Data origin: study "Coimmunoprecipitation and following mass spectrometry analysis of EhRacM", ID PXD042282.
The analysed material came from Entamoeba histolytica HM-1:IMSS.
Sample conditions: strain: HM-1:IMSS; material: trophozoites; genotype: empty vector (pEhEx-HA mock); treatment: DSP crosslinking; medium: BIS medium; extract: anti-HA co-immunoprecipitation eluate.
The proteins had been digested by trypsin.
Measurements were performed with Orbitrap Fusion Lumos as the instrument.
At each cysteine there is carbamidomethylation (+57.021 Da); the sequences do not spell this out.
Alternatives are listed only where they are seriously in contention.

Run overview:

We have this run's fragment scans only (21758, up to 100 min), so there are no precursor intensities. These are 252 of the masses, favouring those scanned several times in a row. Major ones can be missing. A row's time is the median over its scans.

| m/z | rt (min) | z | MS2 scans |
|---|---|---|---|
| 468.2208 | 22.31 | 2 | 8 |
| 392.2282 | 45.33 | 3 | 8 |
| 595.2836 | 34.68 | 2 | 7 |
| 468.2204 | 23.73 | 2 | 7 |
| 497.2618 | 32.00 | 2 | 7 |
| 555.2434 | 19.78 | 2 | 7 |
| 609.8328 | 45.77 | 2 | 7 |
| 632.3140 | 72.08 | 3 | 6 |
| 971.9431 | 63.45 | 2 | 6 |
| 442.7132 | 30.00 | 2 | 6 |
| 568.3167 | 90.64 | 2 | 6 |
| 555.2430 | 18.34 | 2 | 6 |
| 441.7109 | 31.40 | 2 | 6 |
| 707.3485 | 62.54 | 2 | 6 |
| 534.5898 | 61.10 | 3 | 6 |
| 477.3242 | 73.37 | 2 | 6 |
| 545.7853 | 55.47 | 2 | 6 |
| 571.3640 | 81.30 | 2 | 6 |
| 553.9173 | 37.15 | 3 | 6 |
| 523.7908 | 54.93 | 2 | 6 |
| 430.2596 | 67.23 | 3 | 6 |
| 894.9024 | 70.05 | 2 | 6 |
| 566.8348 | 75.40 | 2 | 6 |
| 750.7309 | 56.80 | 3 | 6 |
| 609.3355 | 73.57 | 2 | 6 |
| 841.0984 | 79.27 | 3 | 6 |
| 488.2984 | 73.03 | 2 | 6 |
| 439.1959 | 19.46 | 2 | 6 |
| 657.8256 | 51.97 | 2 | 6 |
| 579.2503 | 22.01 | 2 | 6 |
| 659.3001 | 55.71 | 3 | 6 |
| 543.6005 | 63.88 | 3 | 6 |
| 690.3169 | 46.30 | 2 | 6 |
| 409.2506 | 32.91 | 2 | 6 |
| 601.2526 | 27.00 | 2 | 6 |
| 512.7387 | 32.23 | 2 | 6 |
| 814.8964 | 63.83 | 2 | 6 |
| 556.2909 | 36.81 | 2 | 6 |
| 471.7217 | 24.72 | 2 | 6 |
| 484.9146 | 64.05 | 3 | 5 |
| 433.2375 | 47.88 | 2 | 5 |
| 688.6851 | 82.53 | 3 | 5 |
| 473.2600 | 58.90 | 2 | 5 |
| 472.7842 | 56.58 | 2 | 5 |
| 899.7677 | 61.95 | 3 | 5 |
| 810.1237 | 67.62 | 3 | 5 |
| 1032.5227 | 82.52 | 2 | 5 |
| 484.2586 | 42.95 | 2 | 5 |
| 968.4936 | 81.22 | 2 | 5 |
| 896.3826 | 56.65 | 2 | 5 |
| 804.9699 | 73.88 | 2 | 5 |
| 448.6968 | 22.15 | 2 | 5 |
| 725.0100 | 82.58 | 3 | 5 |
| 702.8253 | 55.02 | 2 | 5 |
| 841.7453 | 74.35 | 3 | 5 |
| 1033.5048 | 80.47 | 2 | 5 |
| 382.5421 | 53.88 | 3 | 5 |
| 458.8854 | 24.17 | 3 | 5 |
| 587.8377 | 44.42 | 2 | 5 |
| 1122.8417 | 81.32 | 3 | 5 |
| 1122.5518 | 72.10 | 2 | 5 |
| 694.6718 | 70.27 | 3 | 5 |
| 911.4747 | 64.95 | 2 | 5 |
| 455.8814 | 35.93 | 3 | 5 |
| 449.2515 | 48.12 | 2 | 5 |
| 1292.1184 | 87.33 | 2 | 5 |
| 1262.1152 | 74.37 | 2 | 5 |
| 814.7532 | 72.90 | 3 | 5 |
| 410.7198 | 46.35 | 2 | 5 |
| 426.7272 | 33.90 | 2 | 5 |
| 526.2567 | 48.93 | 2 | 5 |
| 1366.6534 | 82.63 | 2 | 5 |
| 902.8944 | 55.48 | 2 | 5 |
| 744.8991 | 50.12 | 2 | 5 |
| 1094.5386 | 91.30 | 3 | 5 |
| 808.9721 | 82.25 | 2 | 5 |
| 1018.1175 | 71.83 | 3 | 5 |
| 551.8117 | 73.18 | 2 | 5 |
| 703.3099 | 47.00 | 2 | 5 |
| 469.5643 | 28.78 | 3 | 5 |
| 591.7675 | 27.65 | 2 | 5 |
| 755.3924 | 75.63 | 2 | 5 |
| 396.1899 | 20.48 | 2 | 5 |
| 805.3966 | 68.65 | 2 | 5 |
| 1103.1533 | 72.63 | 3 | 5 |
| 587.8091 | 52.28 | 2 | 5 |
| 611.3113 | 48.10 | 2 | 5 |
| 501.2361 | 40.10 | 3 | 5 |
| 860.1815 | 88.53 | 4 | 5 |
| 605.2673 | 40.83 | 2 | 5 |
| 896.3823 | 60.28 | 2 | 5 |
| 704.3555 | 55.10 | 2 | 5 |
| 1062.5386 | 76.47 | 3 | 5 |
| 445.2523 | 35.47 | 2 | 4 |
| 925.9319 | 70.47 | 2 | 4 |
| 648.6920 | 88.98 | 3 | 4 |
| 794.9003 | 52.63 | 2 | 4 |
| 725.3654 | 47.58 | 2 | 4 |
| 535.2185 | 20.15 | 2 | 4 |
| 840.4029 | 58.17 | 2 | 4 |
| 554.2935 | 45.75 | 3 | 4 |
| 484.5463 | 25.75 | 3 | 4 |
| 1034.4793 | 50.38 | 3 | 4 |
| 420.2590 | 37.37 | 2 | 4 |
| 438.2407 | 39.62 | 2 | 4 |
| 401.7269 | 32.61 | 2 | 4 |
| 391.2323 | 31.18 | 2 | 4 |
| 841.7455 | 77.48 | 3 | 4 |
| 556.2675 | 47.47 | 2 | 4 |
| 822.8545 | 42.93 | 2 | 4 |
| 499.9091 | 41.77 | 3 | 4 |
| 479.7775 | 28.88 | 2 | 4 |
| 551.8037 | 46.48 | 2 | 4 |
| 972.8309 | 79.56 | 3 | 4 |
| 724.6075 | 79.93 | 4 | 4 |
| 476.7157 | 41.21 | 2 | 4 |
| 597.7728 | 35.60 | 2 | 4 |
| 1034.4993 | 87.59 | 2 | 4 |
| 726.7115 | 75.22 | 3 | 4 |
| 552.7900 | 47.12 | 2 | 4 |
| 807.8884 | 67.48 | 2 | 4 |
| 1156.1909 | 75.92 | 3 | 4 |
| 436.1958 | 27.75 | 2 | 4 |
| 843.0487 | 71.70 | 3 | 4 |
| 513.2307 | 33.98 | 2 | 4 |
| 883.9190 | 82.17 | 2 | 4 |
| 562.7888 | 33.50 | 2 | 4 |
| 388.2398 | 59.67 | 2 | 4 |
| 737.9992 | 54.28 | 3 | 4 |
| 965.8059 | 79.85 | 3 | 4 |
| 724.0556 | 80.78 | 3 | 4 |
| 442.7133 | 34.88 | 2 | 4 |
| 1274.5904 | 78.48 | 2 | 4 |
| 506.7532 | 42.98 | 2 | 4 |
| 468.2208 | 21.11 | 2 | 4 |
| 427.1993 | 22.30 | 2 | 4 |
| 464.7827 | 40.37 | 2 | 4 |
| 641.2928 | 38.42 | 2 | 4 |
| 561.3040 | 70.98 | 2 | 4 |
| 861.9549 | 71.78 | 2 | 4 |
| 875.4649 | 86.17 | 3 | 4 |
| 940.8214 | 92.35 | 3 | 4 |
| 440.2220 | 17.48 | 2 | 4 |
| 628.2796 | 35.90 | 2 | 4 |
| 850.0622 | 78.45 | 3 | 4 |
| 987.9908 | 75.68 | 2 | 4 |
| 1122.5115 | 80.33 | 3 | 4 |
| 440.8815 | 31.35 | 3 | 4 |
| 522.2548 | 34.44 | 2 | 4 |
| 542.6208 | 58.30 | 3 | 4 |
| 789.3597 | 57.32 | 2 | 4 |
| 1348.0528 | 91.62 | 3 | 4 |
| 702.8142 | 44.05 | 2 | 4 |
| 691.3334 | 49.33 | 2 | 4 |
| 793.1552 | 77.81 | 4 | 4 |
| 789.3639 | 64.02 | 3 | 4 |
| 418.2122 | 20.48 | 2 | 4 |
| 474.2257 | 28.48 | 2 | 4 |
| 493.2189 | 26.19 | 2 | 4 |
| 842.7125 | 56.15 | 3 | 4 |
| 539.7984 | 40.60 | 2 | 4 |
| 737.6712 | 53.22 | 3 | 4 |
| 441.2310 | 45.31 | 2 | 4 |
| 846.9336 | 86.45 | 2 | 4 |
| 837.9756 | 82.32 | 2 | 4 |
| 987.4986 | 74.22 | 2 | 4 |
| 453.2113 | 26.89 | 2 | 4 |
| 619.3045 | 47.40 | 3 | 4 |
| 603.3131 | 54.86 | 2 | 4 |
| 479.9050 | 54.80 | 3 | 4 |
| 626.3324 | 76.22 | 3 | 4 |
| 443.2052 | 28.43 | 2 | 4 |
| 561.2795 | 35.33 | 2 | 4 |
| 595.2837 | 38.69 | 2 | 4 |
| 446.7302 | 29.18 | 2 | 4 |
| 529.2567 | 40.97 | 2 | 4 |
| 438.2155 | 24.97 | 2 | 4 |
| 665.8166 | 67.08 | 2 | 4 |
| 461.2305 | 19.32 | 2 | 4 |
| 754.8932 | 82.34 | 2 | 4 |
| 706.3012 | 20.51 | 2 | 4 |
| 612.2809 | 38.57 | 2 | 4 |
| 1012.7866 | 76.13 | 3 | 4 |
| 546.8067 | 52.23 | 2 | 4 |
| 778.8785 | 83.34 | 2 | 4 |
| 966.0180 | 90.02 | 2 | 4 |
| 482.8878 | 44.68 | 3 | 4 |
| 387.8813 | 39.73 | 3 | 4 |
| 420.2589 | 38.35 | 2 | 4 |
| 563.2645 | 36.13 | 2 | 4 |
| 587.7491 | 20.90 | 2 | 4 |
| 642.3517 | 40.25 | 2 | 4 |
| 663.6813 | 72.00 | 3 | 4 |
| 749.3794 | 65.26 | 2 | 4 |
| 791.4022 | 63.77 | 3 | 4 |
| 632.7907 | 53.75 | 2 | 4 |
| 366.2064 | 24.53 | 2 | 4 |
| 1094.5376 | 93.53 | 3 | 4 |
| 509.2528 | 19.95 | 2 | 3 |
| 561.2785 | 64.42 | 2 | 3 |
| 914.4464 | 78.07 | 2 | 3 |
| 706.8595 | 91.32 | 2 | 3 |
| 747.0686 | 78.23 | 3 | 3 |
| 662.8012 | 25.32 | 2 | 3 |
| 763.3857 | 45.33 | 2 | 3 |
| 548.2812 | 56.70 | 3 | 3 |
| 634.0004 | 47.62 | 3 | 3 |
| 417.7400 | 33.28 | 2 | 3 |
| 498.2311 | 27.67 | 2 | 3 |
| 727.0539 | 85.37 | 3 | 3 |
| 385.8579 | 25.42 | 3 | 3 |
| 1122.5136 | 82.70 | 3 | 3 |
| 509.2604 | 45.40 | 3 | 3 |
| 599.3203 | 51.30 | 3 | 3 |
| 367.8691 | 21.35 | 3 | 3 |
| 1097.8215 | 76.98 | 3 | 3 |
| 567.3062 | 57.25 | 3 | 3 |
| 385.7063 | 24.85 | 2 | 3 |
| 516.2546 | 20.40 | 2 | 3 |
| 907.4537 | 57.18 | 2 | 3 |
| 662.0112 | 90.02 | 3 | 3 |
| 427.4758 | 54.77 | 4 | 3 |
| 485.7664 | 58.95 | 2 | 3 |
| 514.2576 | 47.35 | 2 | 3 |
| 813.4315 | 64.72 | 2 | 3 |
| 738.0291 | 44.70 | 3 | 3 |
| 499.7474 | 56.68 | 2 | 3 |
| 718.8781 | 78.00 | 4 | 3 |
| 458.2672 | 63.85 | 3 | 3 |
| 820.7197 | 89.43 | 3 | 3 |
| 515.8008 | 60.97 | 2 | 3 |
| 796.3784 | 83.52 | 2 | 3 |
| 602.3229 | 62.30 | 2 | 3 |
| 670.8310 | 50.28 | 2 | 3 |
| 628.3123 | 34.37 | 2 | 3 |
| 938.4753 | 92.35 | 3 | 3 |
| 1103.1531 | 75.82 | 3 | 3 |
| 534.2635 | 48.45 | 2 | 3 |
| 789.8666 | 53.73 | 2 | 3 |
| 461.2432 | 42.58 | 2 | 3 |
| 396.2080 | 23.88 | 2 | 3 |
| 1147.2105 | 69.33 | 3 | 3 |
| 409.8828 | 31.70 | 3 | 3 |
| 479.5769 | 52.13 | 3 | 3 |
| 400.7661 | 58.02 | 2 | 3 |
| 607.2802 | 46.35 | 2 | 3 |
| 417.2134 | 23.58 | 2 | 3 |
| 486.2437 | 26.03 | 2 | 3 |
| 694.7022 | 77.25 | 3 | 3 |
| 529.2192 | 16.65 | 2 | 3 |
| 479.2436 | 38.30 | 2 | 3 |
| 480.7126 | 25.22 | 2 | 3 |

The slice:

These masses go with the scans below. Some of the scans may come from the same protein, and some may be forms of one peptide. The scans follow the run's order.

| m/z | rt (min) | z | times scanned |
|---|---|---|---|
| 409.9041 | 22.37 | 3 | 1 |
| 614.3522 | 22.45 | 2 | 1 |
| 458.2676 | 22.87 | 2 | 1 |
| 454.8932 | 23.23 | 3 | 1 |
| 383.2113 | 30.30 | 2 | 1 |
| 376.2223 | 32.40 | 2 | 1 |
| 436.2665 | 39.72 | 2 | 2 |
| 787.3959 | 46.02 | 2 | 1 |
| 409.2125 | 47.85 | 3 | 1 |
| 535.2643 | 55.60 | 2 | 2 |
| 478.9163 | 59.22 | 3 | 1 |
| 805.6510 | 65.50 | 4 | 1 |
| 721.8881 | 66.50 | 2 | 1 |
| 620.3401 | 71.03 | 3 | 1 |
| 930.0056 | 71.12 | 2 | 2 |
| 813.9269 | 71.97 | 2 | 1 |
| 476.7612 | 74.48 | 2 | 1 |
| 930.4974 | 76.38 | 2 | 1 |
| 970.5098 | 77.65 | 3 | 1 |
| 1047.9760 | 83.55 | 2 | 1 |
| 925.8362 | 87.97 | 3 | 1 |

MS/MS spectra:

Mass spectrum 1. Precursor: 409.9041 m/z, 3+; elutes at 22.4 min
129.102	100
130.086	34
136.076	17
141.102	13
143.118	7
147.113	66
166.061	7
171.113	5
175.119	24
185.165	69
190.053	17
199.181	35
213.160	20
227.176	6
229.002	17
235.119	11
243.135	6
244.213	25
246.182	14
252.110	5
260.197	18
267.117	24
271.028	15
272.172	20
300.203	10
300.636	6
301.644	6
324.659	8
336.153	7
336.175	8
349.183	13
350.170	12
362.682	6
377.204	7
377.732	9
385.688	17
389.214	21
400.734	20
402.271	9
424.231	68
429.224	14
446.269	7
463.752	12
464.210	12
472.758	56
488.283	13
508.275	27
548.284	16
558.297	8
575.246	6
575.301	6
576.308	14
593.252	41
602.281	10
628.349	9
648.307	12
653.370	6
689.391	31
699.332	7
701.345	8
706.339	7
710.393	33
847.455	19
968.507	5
Matches:
1) IVAPHGNHGVVK - very strong
Fragment matches: 129.102 [y1-H2O+], 185.165 [a2+], 424.231 [y8++], 147.113 [y1+], 472.758 [y9++], 130.086 [y1-NH3+], 710.393 [y7+], 508.275 [y10++], 213.160 [b2+], 847.455 [y8+], 246.182 [y2+], 402.271 [y4+], 653.370 [y6+]

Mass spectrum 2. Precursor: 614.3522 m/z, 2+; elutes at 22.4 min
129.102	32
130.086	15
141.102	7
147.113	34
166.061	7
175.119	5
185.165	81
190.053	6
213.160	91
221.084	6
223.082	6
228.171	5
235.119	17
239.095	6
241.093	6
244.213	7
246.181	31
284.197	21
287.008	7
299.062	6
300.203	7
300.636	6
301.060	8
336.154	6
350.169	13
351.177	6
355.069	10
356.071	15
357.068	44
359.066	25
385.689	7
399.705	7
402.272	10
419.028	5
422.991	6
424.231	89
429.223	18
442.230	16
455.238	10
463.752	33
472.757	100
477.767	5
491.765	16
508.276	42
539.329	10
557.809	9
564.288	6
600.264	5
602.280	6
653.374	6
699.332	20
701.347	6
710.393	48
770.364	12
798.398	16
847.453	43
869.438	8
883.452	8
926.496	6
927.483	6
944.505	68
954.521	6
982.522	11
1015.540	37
The same neutral mass as scan 1, at another charge and at about the same time. Shared peaks include that scan's y2+, y4+, y6+, y7+, y8+, y8++, y9++ and y10++.
Matches:
1) IVAPHGNHGVVK - very strong
Fragment matches: 472.757 [y9++], 213.160 [b2+], 424.231 [y8++], 185.165 [a2+], 944.505 [y9+], 710.393 [y7+], 847.453 [y8+], 508.276 [y10++], 1015.540 [y10+], 147.113 [y1+], 129.102 [y1-H2O+], 246.181 [y2+], 284.197 [b3+], 235.119 [PH internal], 491.765 [b10++], 442.230 [b9++], 130.086 [y1-NH3+], 982.522 [b10+], 539.329 [y5+], 402.272 [y4+], 557.809 [y11++], 883.452 [b9+], 954.521 [a10+], 653.374 [y6+], 927.483 [y9-NH3+], 600.264 [PHGNHG internal], 228.171 [y2-H2O+]

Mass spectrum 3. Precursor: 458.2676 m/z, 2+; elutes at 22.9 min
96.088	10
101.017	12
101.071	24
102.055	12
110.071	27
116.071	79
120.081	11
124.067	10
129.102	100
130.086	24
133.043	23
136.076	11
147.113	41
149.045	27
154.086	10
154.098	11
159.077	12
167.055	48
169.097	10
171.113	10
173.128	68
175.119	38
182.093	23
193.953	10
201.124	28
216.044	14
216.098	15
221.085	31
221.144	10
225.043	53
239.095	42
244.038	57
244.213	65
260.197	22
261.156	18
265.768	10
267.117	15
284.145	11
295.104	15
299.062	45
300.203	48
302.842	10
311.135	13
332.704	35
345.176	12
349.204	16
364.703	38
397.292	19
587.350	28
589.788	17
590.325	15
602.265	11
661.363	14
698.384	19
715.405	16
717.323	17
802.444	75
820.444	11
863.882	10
Matches:
1) ISQQAQIK - very strong
Fragment matches: 129.102 [y1-H2O+], 802.444 [y7+], 173.128 [a2+], 147.113 [y1+], 201.124 [b2+], 587.350 [y5+], 101.071 [immonium Q], 130.086 [y1-NH3+], 260.197 [y2+], 698.384 [y6-NH3+], 715.405 [y6+]

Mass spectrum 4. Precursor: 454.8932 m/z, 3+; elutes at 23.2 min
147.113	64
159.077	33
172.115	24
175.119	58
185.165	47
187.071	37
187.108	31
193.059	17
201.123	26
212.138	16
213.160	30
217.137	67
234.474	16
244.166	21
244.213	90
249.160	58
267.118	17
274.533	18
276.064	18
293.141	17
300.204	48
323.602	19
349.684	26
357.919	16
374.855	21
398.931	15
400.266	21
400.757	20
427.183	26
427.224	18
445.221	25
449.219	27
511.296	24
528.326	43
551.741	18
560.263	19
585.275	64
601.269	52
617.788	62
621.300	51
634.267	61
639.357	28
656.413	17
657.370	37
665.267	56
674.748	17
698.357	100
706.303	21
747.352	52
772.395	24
Matches:
1) KGEEFDEQRPK - very strong
Fragment matches: 147.113 [y1+], 617.788 [y10++], 528.326 [y4+], 657.370 [y5+], 639.357 [y5-H2O+], 449.219 [precursor-NH3+++], 427.183 [b4-NH3+], 511.296 [y4-NH3+], 772.395 [y6+], 400.266 [y3+], 706.303 [b6+], 244.166 [y2+], 560.263 [b9++], 551.741 [b9-NH3++]

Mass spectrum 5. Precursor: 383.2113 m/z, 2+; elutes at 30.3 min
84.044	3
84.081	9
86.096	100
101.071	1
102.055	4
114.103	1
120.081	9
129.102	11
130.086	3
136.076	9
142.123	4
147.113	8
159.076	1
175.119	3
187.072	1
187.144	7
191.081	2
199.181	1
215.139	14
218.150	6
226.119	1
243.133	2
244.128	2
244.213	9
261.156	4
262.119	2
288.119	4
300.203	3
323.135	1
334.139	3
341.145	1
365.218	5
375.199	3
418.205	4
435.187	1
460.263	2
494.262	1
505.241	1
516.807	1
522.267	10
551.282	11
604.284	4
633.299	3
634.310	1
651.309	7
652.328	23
Matches:
1) ITGEFAK - very strong
Fragment matches: 86.096 [immonium L/I], 652.328 [y6+], 215.139 [b2+], 551.282 [y5+], 129.102 [y1-H2O+], 120.081 [immonium F], 84.081 [immonium K-NH3], 147.113 [y1+], 187.144 [a2+], 218.150 [y2+], 365.218 [y3+], 102.055 [immonium E], 288.119 [TGE internal], 130.086 [y1-NH3+], 334.139 [GEF internal], 84.044 [immonium E-H2O], 435.187 [TGEF internal], 187.072 [GE internal], 159.076 [TG internal], 494.262 [y4+]

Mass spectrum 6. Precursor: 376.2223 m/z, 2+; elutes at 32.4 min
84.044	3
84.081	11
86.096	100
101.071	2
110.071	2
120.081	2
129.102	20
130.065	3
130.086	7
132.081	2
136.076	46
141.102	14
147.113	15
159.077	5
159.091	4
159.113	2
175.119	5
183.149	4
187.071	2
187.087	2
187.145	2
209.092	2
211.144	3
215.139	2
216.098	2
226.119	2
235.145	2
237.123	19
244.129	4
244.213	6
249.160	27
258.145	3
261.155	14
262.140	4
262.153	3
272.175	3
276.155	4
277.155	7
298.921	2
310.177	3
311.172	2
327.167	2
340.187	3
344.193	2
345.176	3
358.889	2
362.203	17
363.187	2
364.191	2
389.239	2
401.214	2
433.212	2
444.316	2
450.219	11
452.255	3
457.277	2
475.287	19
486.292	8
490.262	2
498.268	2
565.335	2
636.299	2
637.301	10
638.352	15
Matches:
1) IYSGIAK - strong
Fragment matches: 86.096 [immonium L/I], 136.076 [immonium Y], 249.160 [a2+], 129.102 [y1-H2O+], 475.287 [y5+], 638.352 [y6+], 147.113 [y1+], 84.081 [immonium K-NH3], 130.086 [y1-NH3+], 277.155 [b2+], 258.145 [SGI internal], 364.191 [b3+], 457.277 [y5-H2O+]

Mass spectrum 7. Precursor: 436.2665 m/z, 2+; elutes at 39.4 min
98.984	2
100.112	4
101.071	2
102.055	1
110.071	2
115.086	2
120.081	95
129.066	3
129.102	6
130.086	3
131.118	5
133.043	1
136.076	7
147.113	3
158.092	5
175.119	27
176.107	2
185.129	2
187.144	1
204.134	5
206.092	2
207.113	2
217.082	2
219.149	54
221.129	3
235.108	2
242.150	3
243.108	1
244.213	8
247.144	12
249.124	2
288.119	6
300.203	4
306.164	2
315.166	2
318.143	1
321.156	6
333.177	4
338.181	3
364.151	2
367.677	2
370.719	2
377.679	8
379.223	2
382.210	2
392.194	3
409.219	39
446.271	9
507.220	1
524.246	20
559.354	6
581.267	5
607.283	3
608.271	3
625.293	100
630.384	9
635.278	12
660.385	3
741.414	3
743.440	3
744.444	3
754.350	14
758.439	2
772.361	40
Matches:
1) IQAIIEGK - strong
Fragment matches: 630.384 [y6+], 129.102 [y1-H2O+], 204.134 [y2+], 333.177 [y3+], 242.150 [b2+], 147.113 [y1+], 741.414 [y7-NH3+], 130.086 [y1-NH3+], 758.439 [y7+], 101.071 [immonium Q], 315.166 [y3-H2O+], 370.719 [y7-H2O++], 102.055 [immonium E]
Likely co-fragmented peptide: VFTDAYR, 2+, precursor 436.22. Ions: 175.119 [y1+], 247.144 [b2+], 338.181 [y2+], 409.219 [y3+], 524.246 [y4+], 625.293 [y5+], 772.361 [y6+]

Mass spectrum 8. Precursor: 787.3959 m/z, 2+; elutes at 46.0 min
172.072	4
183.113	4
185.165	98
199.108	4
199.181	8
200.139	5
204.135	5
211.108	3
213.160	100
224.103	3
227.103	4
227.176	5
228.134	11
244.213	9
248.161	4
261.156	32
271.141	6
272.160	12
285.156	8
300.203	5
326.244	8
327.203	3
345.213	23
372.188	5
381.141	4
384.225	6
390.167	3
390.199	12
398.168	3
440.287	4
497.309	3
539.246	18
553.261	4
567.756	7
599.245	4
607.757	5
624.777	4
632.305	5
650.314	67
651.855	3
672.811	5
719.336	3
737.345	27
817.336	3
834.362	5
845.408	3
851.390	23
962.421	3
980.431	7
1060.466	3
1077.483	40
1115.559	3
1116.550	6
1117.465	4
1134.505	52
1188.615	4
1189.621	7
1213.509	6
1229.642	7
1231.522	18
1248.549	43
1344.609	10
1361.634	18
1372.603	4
Matches:
1) VIINGPENSPYEGGK - very strong
Fragment matches: 213.160 [b2+], 185.165 [a2+], 650.314 [y6+], 1134.505 [y11+], 1248.549 [y12+], 1077.483 [y10+], 261.156 [y3+], 737.345 [y7+], 851.390 [y8+], 1361.634 [y13+], 539.246 [y10++], 1231.522 [y12-NH3+], 390.199 [y4+], 228.134 [IN internal], 1344.609 [y13-NH3+], 326.244 [b3+], 285.156 [ING internal], 199.181 [II-CO internal], 980.431 [y9+], 567.756 [y11++], 200.139 [IN-CO internal], 372.188 [y4-H2O+], 672.811 [y13-NH3++], 204.135 [y2+], 632.305 [y6-H2O+], 227.176 [II internal], 834.362 [y8-NH3+], 199.108 [PE-CO internal], 624.777 [y12++], 227.103 [PE internal], 553.261 [y5+], 172.072 [NG internal], 440.287 [b4+], 719.336 [y7-H2O+], 1060.466 [y10-NH3+], 398.168 [NGPE internal], 962.421 [y9-H2O+], 390.167 [PYE internal], 497.309 [b5+]
Likely co-fragmented peptide: TGLLSQEKEEIPTK, 2+, precursor 786.93. Ions: 248.161 [y2+], 272.160 [b3+], 345.213 [y3+], 1115.559 [b10+], 1188.615 [y10+]

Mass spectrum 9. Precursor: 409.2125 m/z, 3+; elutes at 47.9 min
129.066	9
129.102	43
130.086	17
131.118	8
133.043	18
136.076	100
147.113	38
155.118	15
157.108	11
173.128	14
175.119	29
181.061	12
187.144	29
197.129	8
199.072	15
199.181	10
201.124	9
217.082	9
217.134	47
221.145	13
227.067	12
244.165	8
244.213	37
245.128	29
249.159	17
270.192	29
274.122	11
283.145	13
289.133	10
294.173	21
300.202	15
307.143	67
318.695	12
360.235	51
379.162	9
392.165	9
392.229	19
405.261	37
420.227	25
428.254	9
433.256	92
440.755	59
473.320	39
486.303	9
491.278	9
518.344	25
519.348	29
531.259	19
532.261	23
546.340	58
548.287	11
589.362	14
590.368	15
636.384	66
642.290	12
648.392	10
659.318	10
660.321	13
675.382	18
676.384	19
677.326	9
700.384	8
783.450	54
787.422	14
Matches:
1) EDTPFYIGKR - very strong
Fragment matches: 136.076 [immonium Y], 636.384 [y5+], 440.755 [y7++], 783.450 [y6+], 360.235 [y3+], 473.320 [y4+], 175.119 [y1+], 294.173 [y7+++], 392.229 [y6++], 318.695 [y5++], 227.067 [b2-H2O+], 157.108 [y1-H2O+], 217.082 [a2+], 491.278 [y8++]
Likely co-fragmented peptide: RLYLEQICK, 3+, precursor 408.23. Ions: 147.113 [y1+], 270.192 [b2+], 307.143 [y2+], 420.227 [y3+], 433.256 [b3+], 546.340 [b4+], 548.287 [y4+], 675.382 [b5+], 677.326 [y5+]

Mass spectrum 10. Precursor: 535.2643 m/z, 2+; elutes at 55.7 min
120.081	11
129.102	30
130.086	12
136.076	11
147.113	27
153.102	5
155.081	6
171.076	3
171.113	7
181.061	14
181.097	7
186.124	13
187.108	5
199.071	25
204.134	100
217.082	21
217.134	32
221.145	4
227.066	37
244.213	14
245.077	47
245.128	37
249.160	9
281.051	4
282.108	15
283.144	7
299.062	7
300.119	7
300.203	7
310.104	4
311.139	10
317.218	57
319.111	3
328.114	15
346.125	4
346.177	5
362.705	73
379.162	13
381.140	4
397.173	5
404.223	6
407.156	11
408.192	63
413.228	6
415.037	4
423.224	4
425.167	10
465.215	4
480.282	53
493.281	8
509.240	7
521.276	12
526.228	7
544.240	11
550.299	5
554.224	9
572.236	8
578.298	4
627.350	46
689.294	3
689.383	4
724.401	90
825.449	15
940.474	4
Compared with scan 9, this peptide measures about 156.10 Da lighter. Shifted by that mass, divided by the ion's charge: that scan's y3+ to 204.134 (y2+ here), y4+ to 317.218 (y3+ here), y5+ to 480.282 (y4+ here), y6+ to 627.350 (y5+ here), y7++ to 362.705 (y6++ here).
Matches:
1) EDTPFYIGK - very strong
Fragment matches: 204.134 [y2+], 724.401 [y6+], 362.705 [y6++], 408.192 [PFY internal], 317.218 [y3+], 480.282 [y4+], 245.077 [b2+], 627.350 [y5+], 245.128 [PF internal], 227.066 [b2-H2O+], 217.134 [PF-CO internal], 129.102 [y1-H2O+], 147.113 [y1+], 217.082 [a2+], 825.449 [y7+], 328.114 [b3-H2O+], 186.124 [y2-H2O+], 130.086 [y1-NH3+], 521.276 [PFYI internal], 120.081 [immonium F], 136.076 [immonium Y], 311.139 [FY internal], 425.167 [b4-H2O+], 572.236 [b5-H2O+], 171.113 [IG internal], 509.240 [TPFY internal], 283.144 [FY-CO internal], 404.223 [y7-H2O++], 413.228 [y7++], 187.108 [y2-NH3+], 346.177 [TPF internal], 578.298 [PFYIG internal], 940.474 [y8+], 346.125 [b3+]

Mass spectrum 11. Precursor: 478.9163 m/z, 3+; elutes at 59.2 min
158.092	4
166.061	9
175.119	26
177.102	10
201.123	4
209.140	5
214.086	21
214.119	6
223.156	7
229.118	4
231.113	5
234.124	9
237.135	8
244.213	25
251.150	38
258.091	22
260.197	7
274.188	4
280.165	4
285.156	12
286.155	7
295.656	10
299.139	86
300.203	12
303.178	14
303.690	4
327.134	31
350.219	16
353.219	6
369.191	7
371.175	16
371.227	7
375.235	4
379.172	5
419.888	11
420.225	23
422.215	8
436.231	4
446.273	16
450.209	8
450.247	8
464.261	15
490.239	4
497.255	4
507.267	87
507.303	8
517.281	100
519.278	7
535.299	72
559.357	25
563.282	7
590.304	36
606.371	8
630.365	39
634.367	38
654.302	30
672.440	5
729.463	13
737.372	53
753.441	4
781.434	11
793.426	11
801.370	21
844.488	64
Matches:
1) LHVNAVFM[Oxidation]GFQR - very strong
Fragment matches: 507.267 [y4+], 535.299 [b5+], 737.372 [y6-CH4SO+], 634.367 [b6+], 251.150 [b2+], 590.304 [y5-CH4SO+], 654.302 [y5+], 175.119 [y1+], 801.370 [y6+], 350.219 [b3+], 464.261 [b4+], 303.178 [y2+], 285.156 [VNA internal], 781.434 [b7+], 422.215 [HVNA internal], 507.303 [a5+], 606.371 [a6+], 450.247 [y3+], 237.135 [HV internal], 223.156 [a2+], 214.119 [VN internal], 209.140 [HV-CO internal], 490.239 [y4-NH3+], 753.441 [a7+], 158.092 [y1-NH3+]

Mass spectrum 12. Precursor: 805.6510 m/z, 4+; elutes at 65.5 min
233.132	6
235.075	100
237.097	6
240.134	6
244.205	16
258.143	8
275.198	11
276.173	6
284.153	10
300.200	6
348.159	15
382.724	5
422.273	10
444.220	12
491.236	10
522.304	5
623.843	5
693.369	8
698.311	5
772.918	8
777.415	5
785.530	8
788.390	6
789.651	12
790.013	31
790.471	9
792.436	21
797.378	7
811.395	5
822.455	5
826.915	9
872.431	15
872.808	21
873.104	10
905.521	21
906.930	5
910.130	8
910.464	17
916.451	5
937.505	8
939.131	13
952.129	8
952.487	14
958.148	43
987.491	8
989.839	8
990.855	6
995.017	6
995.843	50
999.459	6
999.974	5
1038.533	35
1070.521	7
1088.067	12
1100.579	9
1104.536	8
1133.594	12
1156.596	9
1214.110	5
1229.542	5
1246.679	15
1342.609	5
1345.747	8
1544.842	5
Matches:
1) SM[Oxidation]LGSLSTDHVSDTEVAQVLAERPEEFKK - very strong
Fragment matches: 235.075 [b2+], 995.843 [y27+++], 958.148 [y26+++], 1038.533 [y18++], 910.464 [y24+++ 13C], 1246.679 [y10+], 872.431 [y23+++], 348.159 [b3+], 1088.067 [y19++], 789.651 [precursor-CH4SO++++], 1133.594 [y9+], 422.273 [y3+], 1156.596 [y20++], 910.130 [y24+++], 937.505 [y16++], 258.143 [LGS internal], 1345.747 [y11+], 772.918 [y13++], 1070.521 [b21-H2O++], 240.134 [LGS-H2O internal], 995.017 [y17++], 777.415 [y6+], 822.455 [y14++], 1544.842 [y13+], 623.843 [y10++], 1214.110 [y21++]

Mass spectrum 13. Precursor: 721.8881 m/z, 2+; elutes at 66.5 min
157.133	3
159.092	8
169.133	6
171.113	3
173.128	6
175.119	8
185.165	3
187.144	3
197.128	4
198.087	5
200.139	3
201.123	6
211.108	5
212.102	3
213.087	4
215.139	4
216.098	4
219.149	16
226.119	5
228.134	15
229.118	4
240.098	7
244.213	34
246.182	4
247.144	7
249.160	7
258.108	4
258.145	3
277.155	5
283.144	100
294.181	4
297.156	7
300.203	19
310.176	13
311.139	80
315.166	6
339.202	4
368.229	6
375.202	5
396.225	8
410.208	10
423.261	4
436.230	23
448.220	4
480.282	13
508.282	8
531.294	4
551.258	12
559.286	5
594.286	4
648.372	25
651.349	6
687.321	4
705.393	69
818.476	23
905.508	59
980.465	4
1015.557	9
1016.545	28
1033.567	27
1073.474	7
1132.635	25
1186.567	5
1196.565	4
Matches:
1) YFVQSIGPAGLYK - very strong
Fragment matches: 283.144 [a2+], 311.139 [b2+], 705.393 [y7+], 905.508 [y9+], 1016.545 [y10-NH3+], 1033.567 [y10+], 1132.635 [y11+], 648.372 [y6+], 818.476 [y8+], 219.149 [FV-CO internal], 228.134 [VQ internal], 310.176 [y2+], 480.282 [y4+], 410.208 [b3+], 1015.557 [y10-H2O+], 508.282 [y10-H2O++], 249.160 [LY-CO internal], 247.144 [FV internal], 297.156 [VQS-H2O internal], 201.123 [SI internal], 173.128 [SI-CO internal], 315.166 [VQS internal], 226.119 [GPA internal], 277.155 [LY internal], 198.087 [QS-H2O internal], 375.202 [FVQ internal], 216.098 [QS internal], 423.261 [y3+], 339.202 [IGPA internal], 200.139 [VQ-CO internal], 258.145 [SIG internal], 171.113 [IG internal]

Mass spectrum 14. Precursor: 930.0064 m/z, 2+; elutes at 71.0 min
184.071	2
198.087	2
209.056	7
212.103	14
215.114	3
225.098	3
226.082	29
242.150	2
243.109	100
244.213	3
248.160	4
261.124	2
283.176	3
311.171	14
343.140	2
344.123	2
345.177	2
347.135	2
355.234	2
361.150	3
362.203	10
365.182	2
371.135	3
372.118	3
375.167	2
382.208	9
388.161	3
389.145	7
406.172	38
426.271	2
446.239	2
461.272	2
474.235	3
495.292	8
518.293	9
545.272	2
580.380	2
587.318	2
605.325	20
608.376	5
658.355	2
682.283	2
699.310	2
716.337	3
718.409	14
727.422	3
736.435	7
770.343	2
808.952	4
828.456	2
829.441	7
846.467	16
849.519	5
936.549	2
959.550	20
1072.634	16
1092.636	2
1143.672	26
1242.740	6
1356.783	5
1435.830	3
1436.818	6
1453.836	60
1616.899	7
Matches:
1) NQYPNVALLQISGVNTK - very strong
Fragment matches: 243.109 [b2+], 1453.836 [y14+], 406.172 [b3+], 226.082 [b2-NH3+], 1143.672 [y11+], 959.550 [y9+], 605.325 [y6+], 846.467 [y8+], 1072.634 [y10+], 311.171 [PNV internal], 718.409 [y7+], 212.103 [PN internal], 362.203 [y3+], 518.293 [y5+], 382.208 [PNVA internal], 495.292 [PNVAL internal], 829.441 [y8-NH3+], 1616.899 [y15+], 389.145 [b3-NH3+], 1436.818 [y14-NH3+], 1242.740 [y12+], 608.376 [PNVALL internal], 1356.783 [y13+], 808.952 [y15++], 248.160 [y2+], 474.235 [YPNV internal], 225.098 [b2-H2O+], 215.114 [a2+], 727.422 [y14++], 388.161 [b3-H2O+], 716.337 [b6+], 1435.830 [y14-H2O+], 375.167 [YPN internal], 461.272 [y4+], 345.177 [y3-NH3+], 699.310 [b6-NH3+], 828.456 [y8-H2O+], 426.271 [ALLQ internal], 355.234 [LLQ internal], 242.150 [LQ internal], 587.318 [y6-H2O+], 261.124 [YP internal], 770.343 [b7-NH3+]

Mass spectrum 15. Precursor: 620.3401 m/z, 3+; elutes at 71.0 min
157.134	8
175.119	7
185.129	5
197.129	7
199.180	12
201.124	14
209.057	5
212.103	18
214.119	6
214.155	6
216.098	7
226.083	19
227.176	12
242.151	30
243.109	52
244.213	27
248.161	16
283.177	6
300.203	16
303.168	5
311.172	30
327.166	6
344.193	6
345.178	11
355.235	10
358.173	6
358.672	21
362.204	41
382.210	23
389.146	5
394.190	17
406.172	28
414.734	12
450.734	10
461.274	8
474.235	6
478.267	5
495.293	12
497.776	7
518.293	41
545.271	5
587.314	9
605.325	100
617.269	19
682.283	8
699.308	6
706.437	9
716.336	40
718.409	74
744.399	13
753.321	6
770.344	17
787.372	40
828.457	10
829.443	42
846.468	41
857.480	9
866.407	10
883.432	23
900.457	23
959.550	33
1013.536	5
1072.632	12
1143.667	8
The same neutral mass as scan 14, at another charge and at about the same time. Shared peaks include scan 14's y4+, y5+, y6+, y7+, y8+, y9+, y10+ and y11+.
Matches:
1) NQYPNVALLQISGVNTK - very strong
Fragment matches: 605.325 [y6+], 718.409 [y7+], 243.109 [b2+], 829.443 [y8-NH3+], 846.468 [y8+], 362.204 [y3+], 518.293 [y5+], 716.336 [b6+], 787.372 [b7+], 959.550 [y9+], 242.151 [LQ internal], 311.172 [PNV internal], 406.172 [b3+], 382.210 [PNVA internal], 883.432 [b8-NH3+], 900.457 [b8+], 226.083 [b2-NH3+], 617.269 [b5+], 212.103 [PN internal], 770.344 [b7-NH3+], 248.161 [y2+], 201.124 [IS internal], 199.180 [LL-CO internal], 227.176 [LL internal], 1072.632 [y10+], 414.734 [y8-H2O++], 495.293 [PNVAL internal], 345.178 [y3-NH3+], 355.235 [LLQ internal], 828.457 [y8-H2O+], 587.314 [y6-H2O+], 157.134 [AL-CO internal], 1143.667 [y11+], 461.274 [y4+], 216.098 [NT internal], 214.119 [NV internal], 474.235 [YPNV internal], 214.155 [LQ-CO internal], 699.308 [b6-NH3+], 344.193 [y3-H2O+], 358.173 [SGVN internal], 1013.536 [b9+], 303.168 [y6++], 185.129 [AL internal], 389.146 [b3-NH3+]

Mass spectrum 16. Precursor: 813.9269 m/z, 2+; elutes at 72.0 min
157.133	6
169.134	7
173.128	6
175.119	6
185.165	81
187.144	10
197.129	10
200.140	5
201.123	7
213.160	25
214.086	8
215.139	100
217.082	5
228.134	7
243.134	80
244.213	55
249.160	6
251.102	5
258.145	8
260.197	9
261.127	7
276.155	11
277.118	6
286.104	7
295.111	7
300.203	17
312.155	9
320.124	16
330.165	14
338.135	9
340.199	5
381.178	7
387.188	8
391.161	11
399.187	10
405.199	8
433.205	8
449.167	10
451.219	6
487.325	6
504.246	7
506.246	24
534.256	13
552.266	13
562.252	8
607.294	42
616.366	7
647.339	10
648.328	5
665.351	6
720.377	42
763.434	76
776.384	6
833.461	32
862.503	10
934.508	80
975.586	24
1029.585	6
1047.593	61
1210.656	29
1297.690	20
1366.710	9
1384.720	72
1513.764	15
Matches:
1) IESSYLTLLTTEEK - very strong
Fragment matches: 215.139 [a2+], 243.134 [b2+], 934.508 [y8+], 1384.720 [y12+], 1047.593 [y9+], 720.377 [y6+], 607.294 [y5+], 833.461 [y7+], 1210.656 [y10+], 506.246 [y4+], 1297.690 [y11+], 320.124 [SSY-H2O internal], 1513.764 [y13+], 330.165 [b3+], 276.155 [y2+], 399.187 [b4-H2O+], 312.155 [b3-H2O+], 1366.710 [y12-H2O+], 338.135 [SSY internal], 258.145 [y2-H2O+], 387.188 [y3-H2O+], 405.199 [y3+], 562.252 [b5-H2O+], 776.384 [b7-H2O+], 1029.585 [y9-H2O+], 451.219 [SSYL internal], 251.102 [SY internal], 217.082 [ES internal]

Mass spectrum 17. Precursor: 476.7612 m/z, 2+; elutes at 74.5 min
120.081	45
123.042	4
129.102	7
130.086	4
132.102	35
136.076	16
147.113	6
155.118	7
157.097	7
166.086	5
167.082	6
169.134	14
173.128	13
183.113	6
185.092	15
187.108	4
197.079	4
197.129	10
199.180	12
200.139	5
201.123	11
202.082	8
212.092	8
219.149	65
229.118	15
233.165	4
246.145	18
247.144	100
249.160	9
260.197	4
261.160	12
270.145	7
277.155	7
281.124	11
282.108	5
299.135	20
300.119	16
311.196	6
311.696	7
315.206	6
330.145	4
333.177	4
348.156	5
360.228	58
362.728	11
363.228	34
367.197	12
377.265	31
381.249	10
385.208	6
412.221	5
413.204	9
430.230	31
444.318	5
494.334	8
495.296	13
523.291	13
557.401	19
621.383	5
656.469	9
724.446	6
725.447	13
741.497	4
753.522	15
Matches:
1) VFLYPSNI - very strong
Fragment matches: 247.144 [b2+], 219.149 [a2+], 360.228 [b3+], 120.081 [immonium F], 132.102 [y1+], 430.230 [y4+], 299.135 [PSN internal], 246.145 [y2+], 136.076 [immonium Y], 229.118 [y2-NH3+], 185.092 [PS internal], 495.296 [a4+], 523.291 [b4+], 261.160 [FL internal], 281.124 [PSN-H2O internal], 413.204 [y4-NH3+], 249.160 [LY-CO internal], 202.082 [SN internal], 157.097 [PS-CO internal], 277.155 [LY internal], 167.082 [PS-H2O internal], 348.156 [YPS internal], 412.221 [y4-H2O+], 330.145 [YPS-H2O internal], 333.177 [y3+], 233.165 [FL-CO internal]
Likely co-fragmented peptide: LSPVLAILK, 2+, precursor 477.32. Ions: 147.113 [y1+], 201.123 [b2+], 260.197 [y2+], 444.318 [y4+], 557.401 [y5+], 656.469 [y6+], 753.522 [y7+]

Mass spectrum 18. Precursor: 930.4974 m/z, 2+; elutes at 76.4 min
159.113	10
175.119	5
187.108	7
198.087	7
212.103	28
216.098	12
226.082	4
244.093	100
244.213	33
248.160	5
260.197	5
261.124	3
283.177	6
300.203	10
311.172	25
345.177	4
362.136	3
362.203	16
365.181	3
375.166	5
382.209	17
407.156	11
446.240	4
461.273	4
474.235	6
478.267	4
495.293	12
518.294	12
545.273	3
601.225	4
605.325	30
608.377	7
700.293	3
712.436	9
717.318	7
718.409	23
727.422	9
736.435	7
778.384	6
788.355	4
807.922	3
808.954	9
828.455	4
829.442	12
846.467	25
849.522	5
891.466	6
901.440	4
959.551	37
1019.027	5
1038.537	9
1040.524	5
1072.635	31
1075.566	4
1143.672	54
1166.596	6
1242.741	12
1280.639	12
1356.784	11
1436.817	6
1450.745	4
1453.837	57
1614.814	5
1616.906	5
Compared with scan 15, this peptide measures about 0.98 Da heavier. Shared peaks include that scan's y4+, y5+, y6+, y7+, y8+, y9+, y10+ and y11+. Moved by the same mass: scan 15's b2+ to 244.093, b3+ to 407.156, b6+ to 717.318, b7+ to 788.355, b8+ to 901.440.
Matches:
1) N[Deamidated]QYPNVALLQISGVNTK - strong
2) NQ[Deamidated]YPNVALLQISGVNTK - very weak
Too few site-determining ions to place the modification firmly.
Fragment matches (first sequence): 244.093 [b2+], 1453.837 [y14+], 1143.672 [y11+], 959.551 [y9+], 1072.635 [y10+], 605.325 [y6+], 212.103 [PN internal], 311.172 [PNV internal], 846.467 [y8+], 718.409 [y7+], 382.209 [PNVA internal], 362.203 [y3+], 829.442 [y8-NH3+], 1242.741 [y12+], 518.294 [y5+], 495.293 [PNVAL internal], 216.098 [a2+], 407.156 [b3+], 1356.784 [y13+], 727.422 [y14++], 808.954 [y15++], 608.377 [PNVALL internal], 717.318 [b6+], 474.235 [YPNV internal], 1436.817 [y14-NH3+], 248.160 [y2+], 1616.906 [y15+], 375.166 [YPN internal], 226.082 [b2-H2O+], 828.455 [y8-H2O+], 901.440 [b8+], 461.273 [y4+], 788.355 [b7+], 601.225 [b5-NH3+], 345.177 [y3-NH3+], 700.293 [b6-NH3+], 261.124 [YP internal]

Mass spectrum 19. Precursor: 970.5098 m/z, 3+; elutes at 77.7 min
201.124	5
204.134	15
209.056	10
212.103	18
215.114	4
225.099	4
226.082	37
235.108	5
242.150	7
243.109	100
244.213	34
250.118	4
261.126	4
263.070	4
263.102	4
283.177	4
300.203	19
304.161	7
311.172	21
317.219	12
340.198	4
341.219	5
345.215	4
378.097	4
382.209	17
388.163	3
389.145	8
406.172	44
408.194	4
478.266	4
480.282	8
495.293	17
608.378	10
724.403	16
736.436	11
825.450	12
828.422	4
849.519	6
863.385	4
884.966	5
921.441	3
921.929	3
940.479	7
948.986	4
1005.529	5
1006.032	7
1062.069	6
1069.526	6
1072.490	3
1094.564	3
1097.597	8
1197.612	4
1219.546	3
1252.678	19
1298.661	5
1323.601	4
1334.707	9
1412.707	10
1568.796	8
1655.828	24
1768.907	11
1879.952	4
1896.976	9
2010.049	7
Against scan 15, this peptide measures about 1050.51 Da heavier. The peaks in common include that scan's b2+ and b3+. Moved by the same mass, divided by the ion's charge: that scan's y2+ to 1298.661 (y11+ here), y3+ to 1412.707 (y12+ here), y5+ to 1568.796 (y14+ here), y6+ to 1655.828 (y15+ here), y6++ to 828.422 (y15++ here).
Matches:
1) NQYPNVALLQISGVNTKEDTPFYIGK - very strong
Fragment matches: 243.109 [b2+], 406.172 [b3+], 226.082 [b2-NH3+], 1655.828 [y15+], 311.172 [PNV internal], 1252.678 [y23++], 212.103 [PN internal], 495.293 [PNVAL internal], 382.209 [PNVA internal], 724.403 [y6+], 204.134 [y2+], 317.219 [y3+], 825.450 [y7+], 1768.907 [y16+], 608.378 [PNVALL internal], 1412.707 [y12+], 1896.976 [y17+], 1568.796 [y14+], 480.282 [y4+], 1097.597 [y20++], 389.145 [b3-NH3+], 242.150 [LQ internal], 1006.032 [y18++ 13C], 940.479 [y8+], 2010.049 [y18+], 1069.526 [y9+], 1062.069 [y19++], 1298.661 [y11+], 201.124 [IS internal], 884.966 [y16++], 1005.529 [y18++], 1197.612 [y10+], 1879.952 [y17-NH3+], 225.099 [b2-H2O+], 261.126 [YP internal], 948.986 [y17++], 828.422 [y15++], 408.194 [PFY internal], 215.114 [a2+], 388.163 [b3-H2O+]

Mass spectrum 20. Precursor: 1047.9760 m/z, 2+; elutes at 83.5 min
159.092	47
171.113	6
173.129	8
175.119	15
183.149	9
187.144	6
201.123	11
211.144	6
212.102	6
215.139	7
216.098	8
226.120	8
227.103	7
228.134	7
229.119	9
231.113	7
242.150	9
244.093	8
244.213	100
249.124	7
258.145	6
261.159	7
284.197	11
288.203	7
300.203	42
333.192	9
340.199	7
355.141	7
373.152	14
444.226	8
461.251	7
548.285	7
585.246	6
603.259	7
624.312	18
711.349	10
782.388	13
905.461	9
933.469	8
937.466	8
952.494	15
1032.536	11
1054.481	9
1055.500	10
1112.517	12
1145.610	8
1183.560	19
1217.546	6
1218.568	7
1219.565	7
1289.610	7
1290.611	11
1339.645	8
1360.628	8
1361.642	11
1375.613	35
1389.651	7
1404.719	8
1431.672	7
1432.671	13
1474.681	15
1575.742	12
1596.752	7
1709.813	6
Matches:
1) EGWFTVGTYSDDIYQWK - very strong
Fragment matches: 159.092 [immonium W], 1375.613 [y11+], 624.312 [y4+], 1474.681 [y12+], 373.152 [b3+], 1575.742 [y13+], 333.192 [y2+], 1054.481 [y8+], 444.226 [y3-NH3+], 461.251 [y3+], 355.141 [b3-H2O+], 603.259 [b5-H2O+], 258.145 [TVG internal], 1217.546 [y9+]

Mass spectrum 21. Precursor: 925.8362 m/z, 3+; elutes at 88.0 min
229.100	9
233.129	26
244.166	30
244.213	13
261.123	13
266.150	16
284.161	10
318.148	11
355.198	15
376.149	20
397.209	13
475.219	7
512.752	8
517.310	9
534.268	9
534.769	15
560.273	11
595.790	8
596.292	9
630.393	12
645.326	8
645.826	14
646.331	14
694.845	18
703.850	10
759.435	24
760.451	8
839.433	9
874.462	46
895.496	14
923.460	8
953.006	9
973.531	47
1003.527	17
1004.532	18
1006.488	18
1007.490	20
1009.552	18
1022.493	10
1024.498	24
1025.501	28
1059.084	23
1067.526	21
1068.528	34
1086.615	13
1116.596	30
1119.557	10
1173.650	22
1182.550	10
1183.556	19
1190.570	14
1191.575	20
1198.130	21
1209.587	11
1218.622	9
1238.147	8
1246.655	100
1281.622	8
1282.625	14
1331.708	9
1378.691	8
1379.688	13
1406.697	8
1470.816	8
Matches:
1) IGIPYDVLDRYPSLSIVDEIQTLR - very strong
Fragment matches: 1246.655 [y21++], 973.531 [y8+], 874.462 [y7+], 1116.596 [y19++], 759.435 [y6+], 1059.084 [y18++], 1173.650 [y10+], 1198.130 [y20++], 376.149 [PYD internal], 1009.552 [y17++], 895.496 [y15++], 1086.615 [y9+], 630.393 [y5+], 517.310 [y4+], 1331.708 [y23++], 953.006 [y16++], 1470.816 [y13+], 1238.147 [y21-NH3++], 475.219 [PYDV internal]
Likely co-fragmented peptide: YPLADYSLTPSVAIVDPMFTM[Oxidation]SLPK, 3+, precursor 924.80. Ions: 244.166 [y2+], 261.123 [b2+], 560.273 [b5+], 839.433 [y7+], 1024.498 [b9+], 1067.526 [y9+], 1182.550 [y10+], 1281.622 [y11+], 1378.691 [b13+]

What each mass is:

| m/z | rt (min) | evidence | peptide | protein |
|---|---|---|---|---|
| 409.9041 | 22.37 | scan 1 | IVAPHGNHGVVK | 60S ribosomal protein L35a, putative (B1N4V3) |
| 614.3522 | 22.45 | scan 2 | IVAPHGNHGVVK | 60S ribosomal protein L35a, putative (B1N4V3) |
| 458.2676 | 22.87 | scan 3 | ISQQAQIK | Nucleotidyl transferase domain-containing protein (C4M2F4) |
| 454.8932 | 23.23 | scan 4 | KGEEFDEQRPK | Nucleotidyl transferase domain-containing protein (C4M2F4) |
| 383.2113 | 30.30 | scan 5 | ITGEFAK | Ubiquitin-conjugating enzyme family protein (C4M310) |
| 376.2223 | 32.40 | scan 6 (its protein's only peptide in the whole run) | IYSGIAK | Uncharacterized protein (C4LX72) (rests on one peptide) |
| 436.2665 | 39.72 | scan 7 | IQAIIEGK | Inosine triphosphate pyrophosphatase, putative (C4M750) |
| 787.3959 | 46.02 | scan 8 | VIINGPENSPYEGGK | Ubiquitin-conjugating enzyme family protein (C4M310) |
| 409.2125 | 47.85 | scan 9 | EDTPFYIGKR | 60S ribosomal protein L35a, putative (B1N4V3) |
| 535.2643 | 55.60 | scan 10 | EDTPFYIGK | 60S ribosomal protein L35a, putative (B1N4V3) |
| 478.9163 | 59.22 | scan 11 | LHVNAVFM[Oxidation]GFQR | 60S ribosomal protein L35a, putative (B1N4V3) |
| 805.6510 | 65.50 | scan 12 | SM[Oxidation]LGSLSTDHVSDTEVAQVLAERPEEFKK | Ubiquitin-conjugating enzyme family protein (C4M310) |
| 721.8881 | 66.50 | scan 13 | YFVQSIGPAGLYK | Inosine triphosphate pyrophosphatase, putative (C4M750) |
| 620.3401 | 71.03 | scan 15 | NQYPNVALLQISGVNTK | 60S ribosomal protein L35a, putative (B1N4V3) |
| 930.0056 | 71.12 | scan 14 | NQYPNVALLQISGVNTK | 60S ribosomal protein L35a, putative (B1N4V3) |
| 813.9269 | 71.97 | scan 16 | IESSYLTLLTTEEK | Nucleotidyl transferase domain-containing protein (C4M2F4) |
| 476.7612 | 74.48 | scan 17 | VFLYPSNI | 60S ribosomal protein L35a, putative (B1N4V3) |
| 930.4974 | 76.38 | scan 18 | N[Deamidated]QYPNVALLQISGVNTK (site uncertain) | 60S ribosomal protein L35a, putative (B1N4V3) |
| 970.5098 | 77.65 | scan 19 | NQYPNVALLQISGVNTKEDTPFYIGK | 60S ribosomal protein L35a, putative (B1N4V3) |
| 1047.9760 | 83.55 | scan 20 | EGWFTVGTYSDDIYQWK | Ubiquitin-conjugating enzyme family protein (C4M310) |
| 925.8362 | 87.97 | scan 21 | IGIPYDVLDRYPSLSIVDEIQTLR | Nucleotidyl transferase domain-containing protein (C4M2F4) |

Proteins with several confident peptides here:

- Scans 1, 2, 9, 10, 11, 14, 15, 17, 18 and 19: 7 peptides of 60S ribosomal protein L35a, putative (EHI_014110, B1N4V3). These scans cover residues 6-17, 21-47, 72-83 and 101-108 of its 108 residues.
- Scans 3, 4, 16 and 21: 4 peptides of Nucleotidyl transferase domain-containing protein (EHI_158350, C4M2F4). These scans cover residues 146-159, 165-175, 198-221 and 295-302 of its 316 residues.
- Scans 5, 8, 12 and 20: 4 peptides of Ubiquitin-conjugating enzyme family protein (EHI_025230, C4M310). These scans cover residues 5-11, 17-48 and 113-141 of its 152 residues.
- Scans 7 and 13: 2 peptides of Inosine triphosphate pyrophosphatase, putative (EHI_192100, C4M750). These scans cover residues 82-94 and 123-130 of its 188 residues.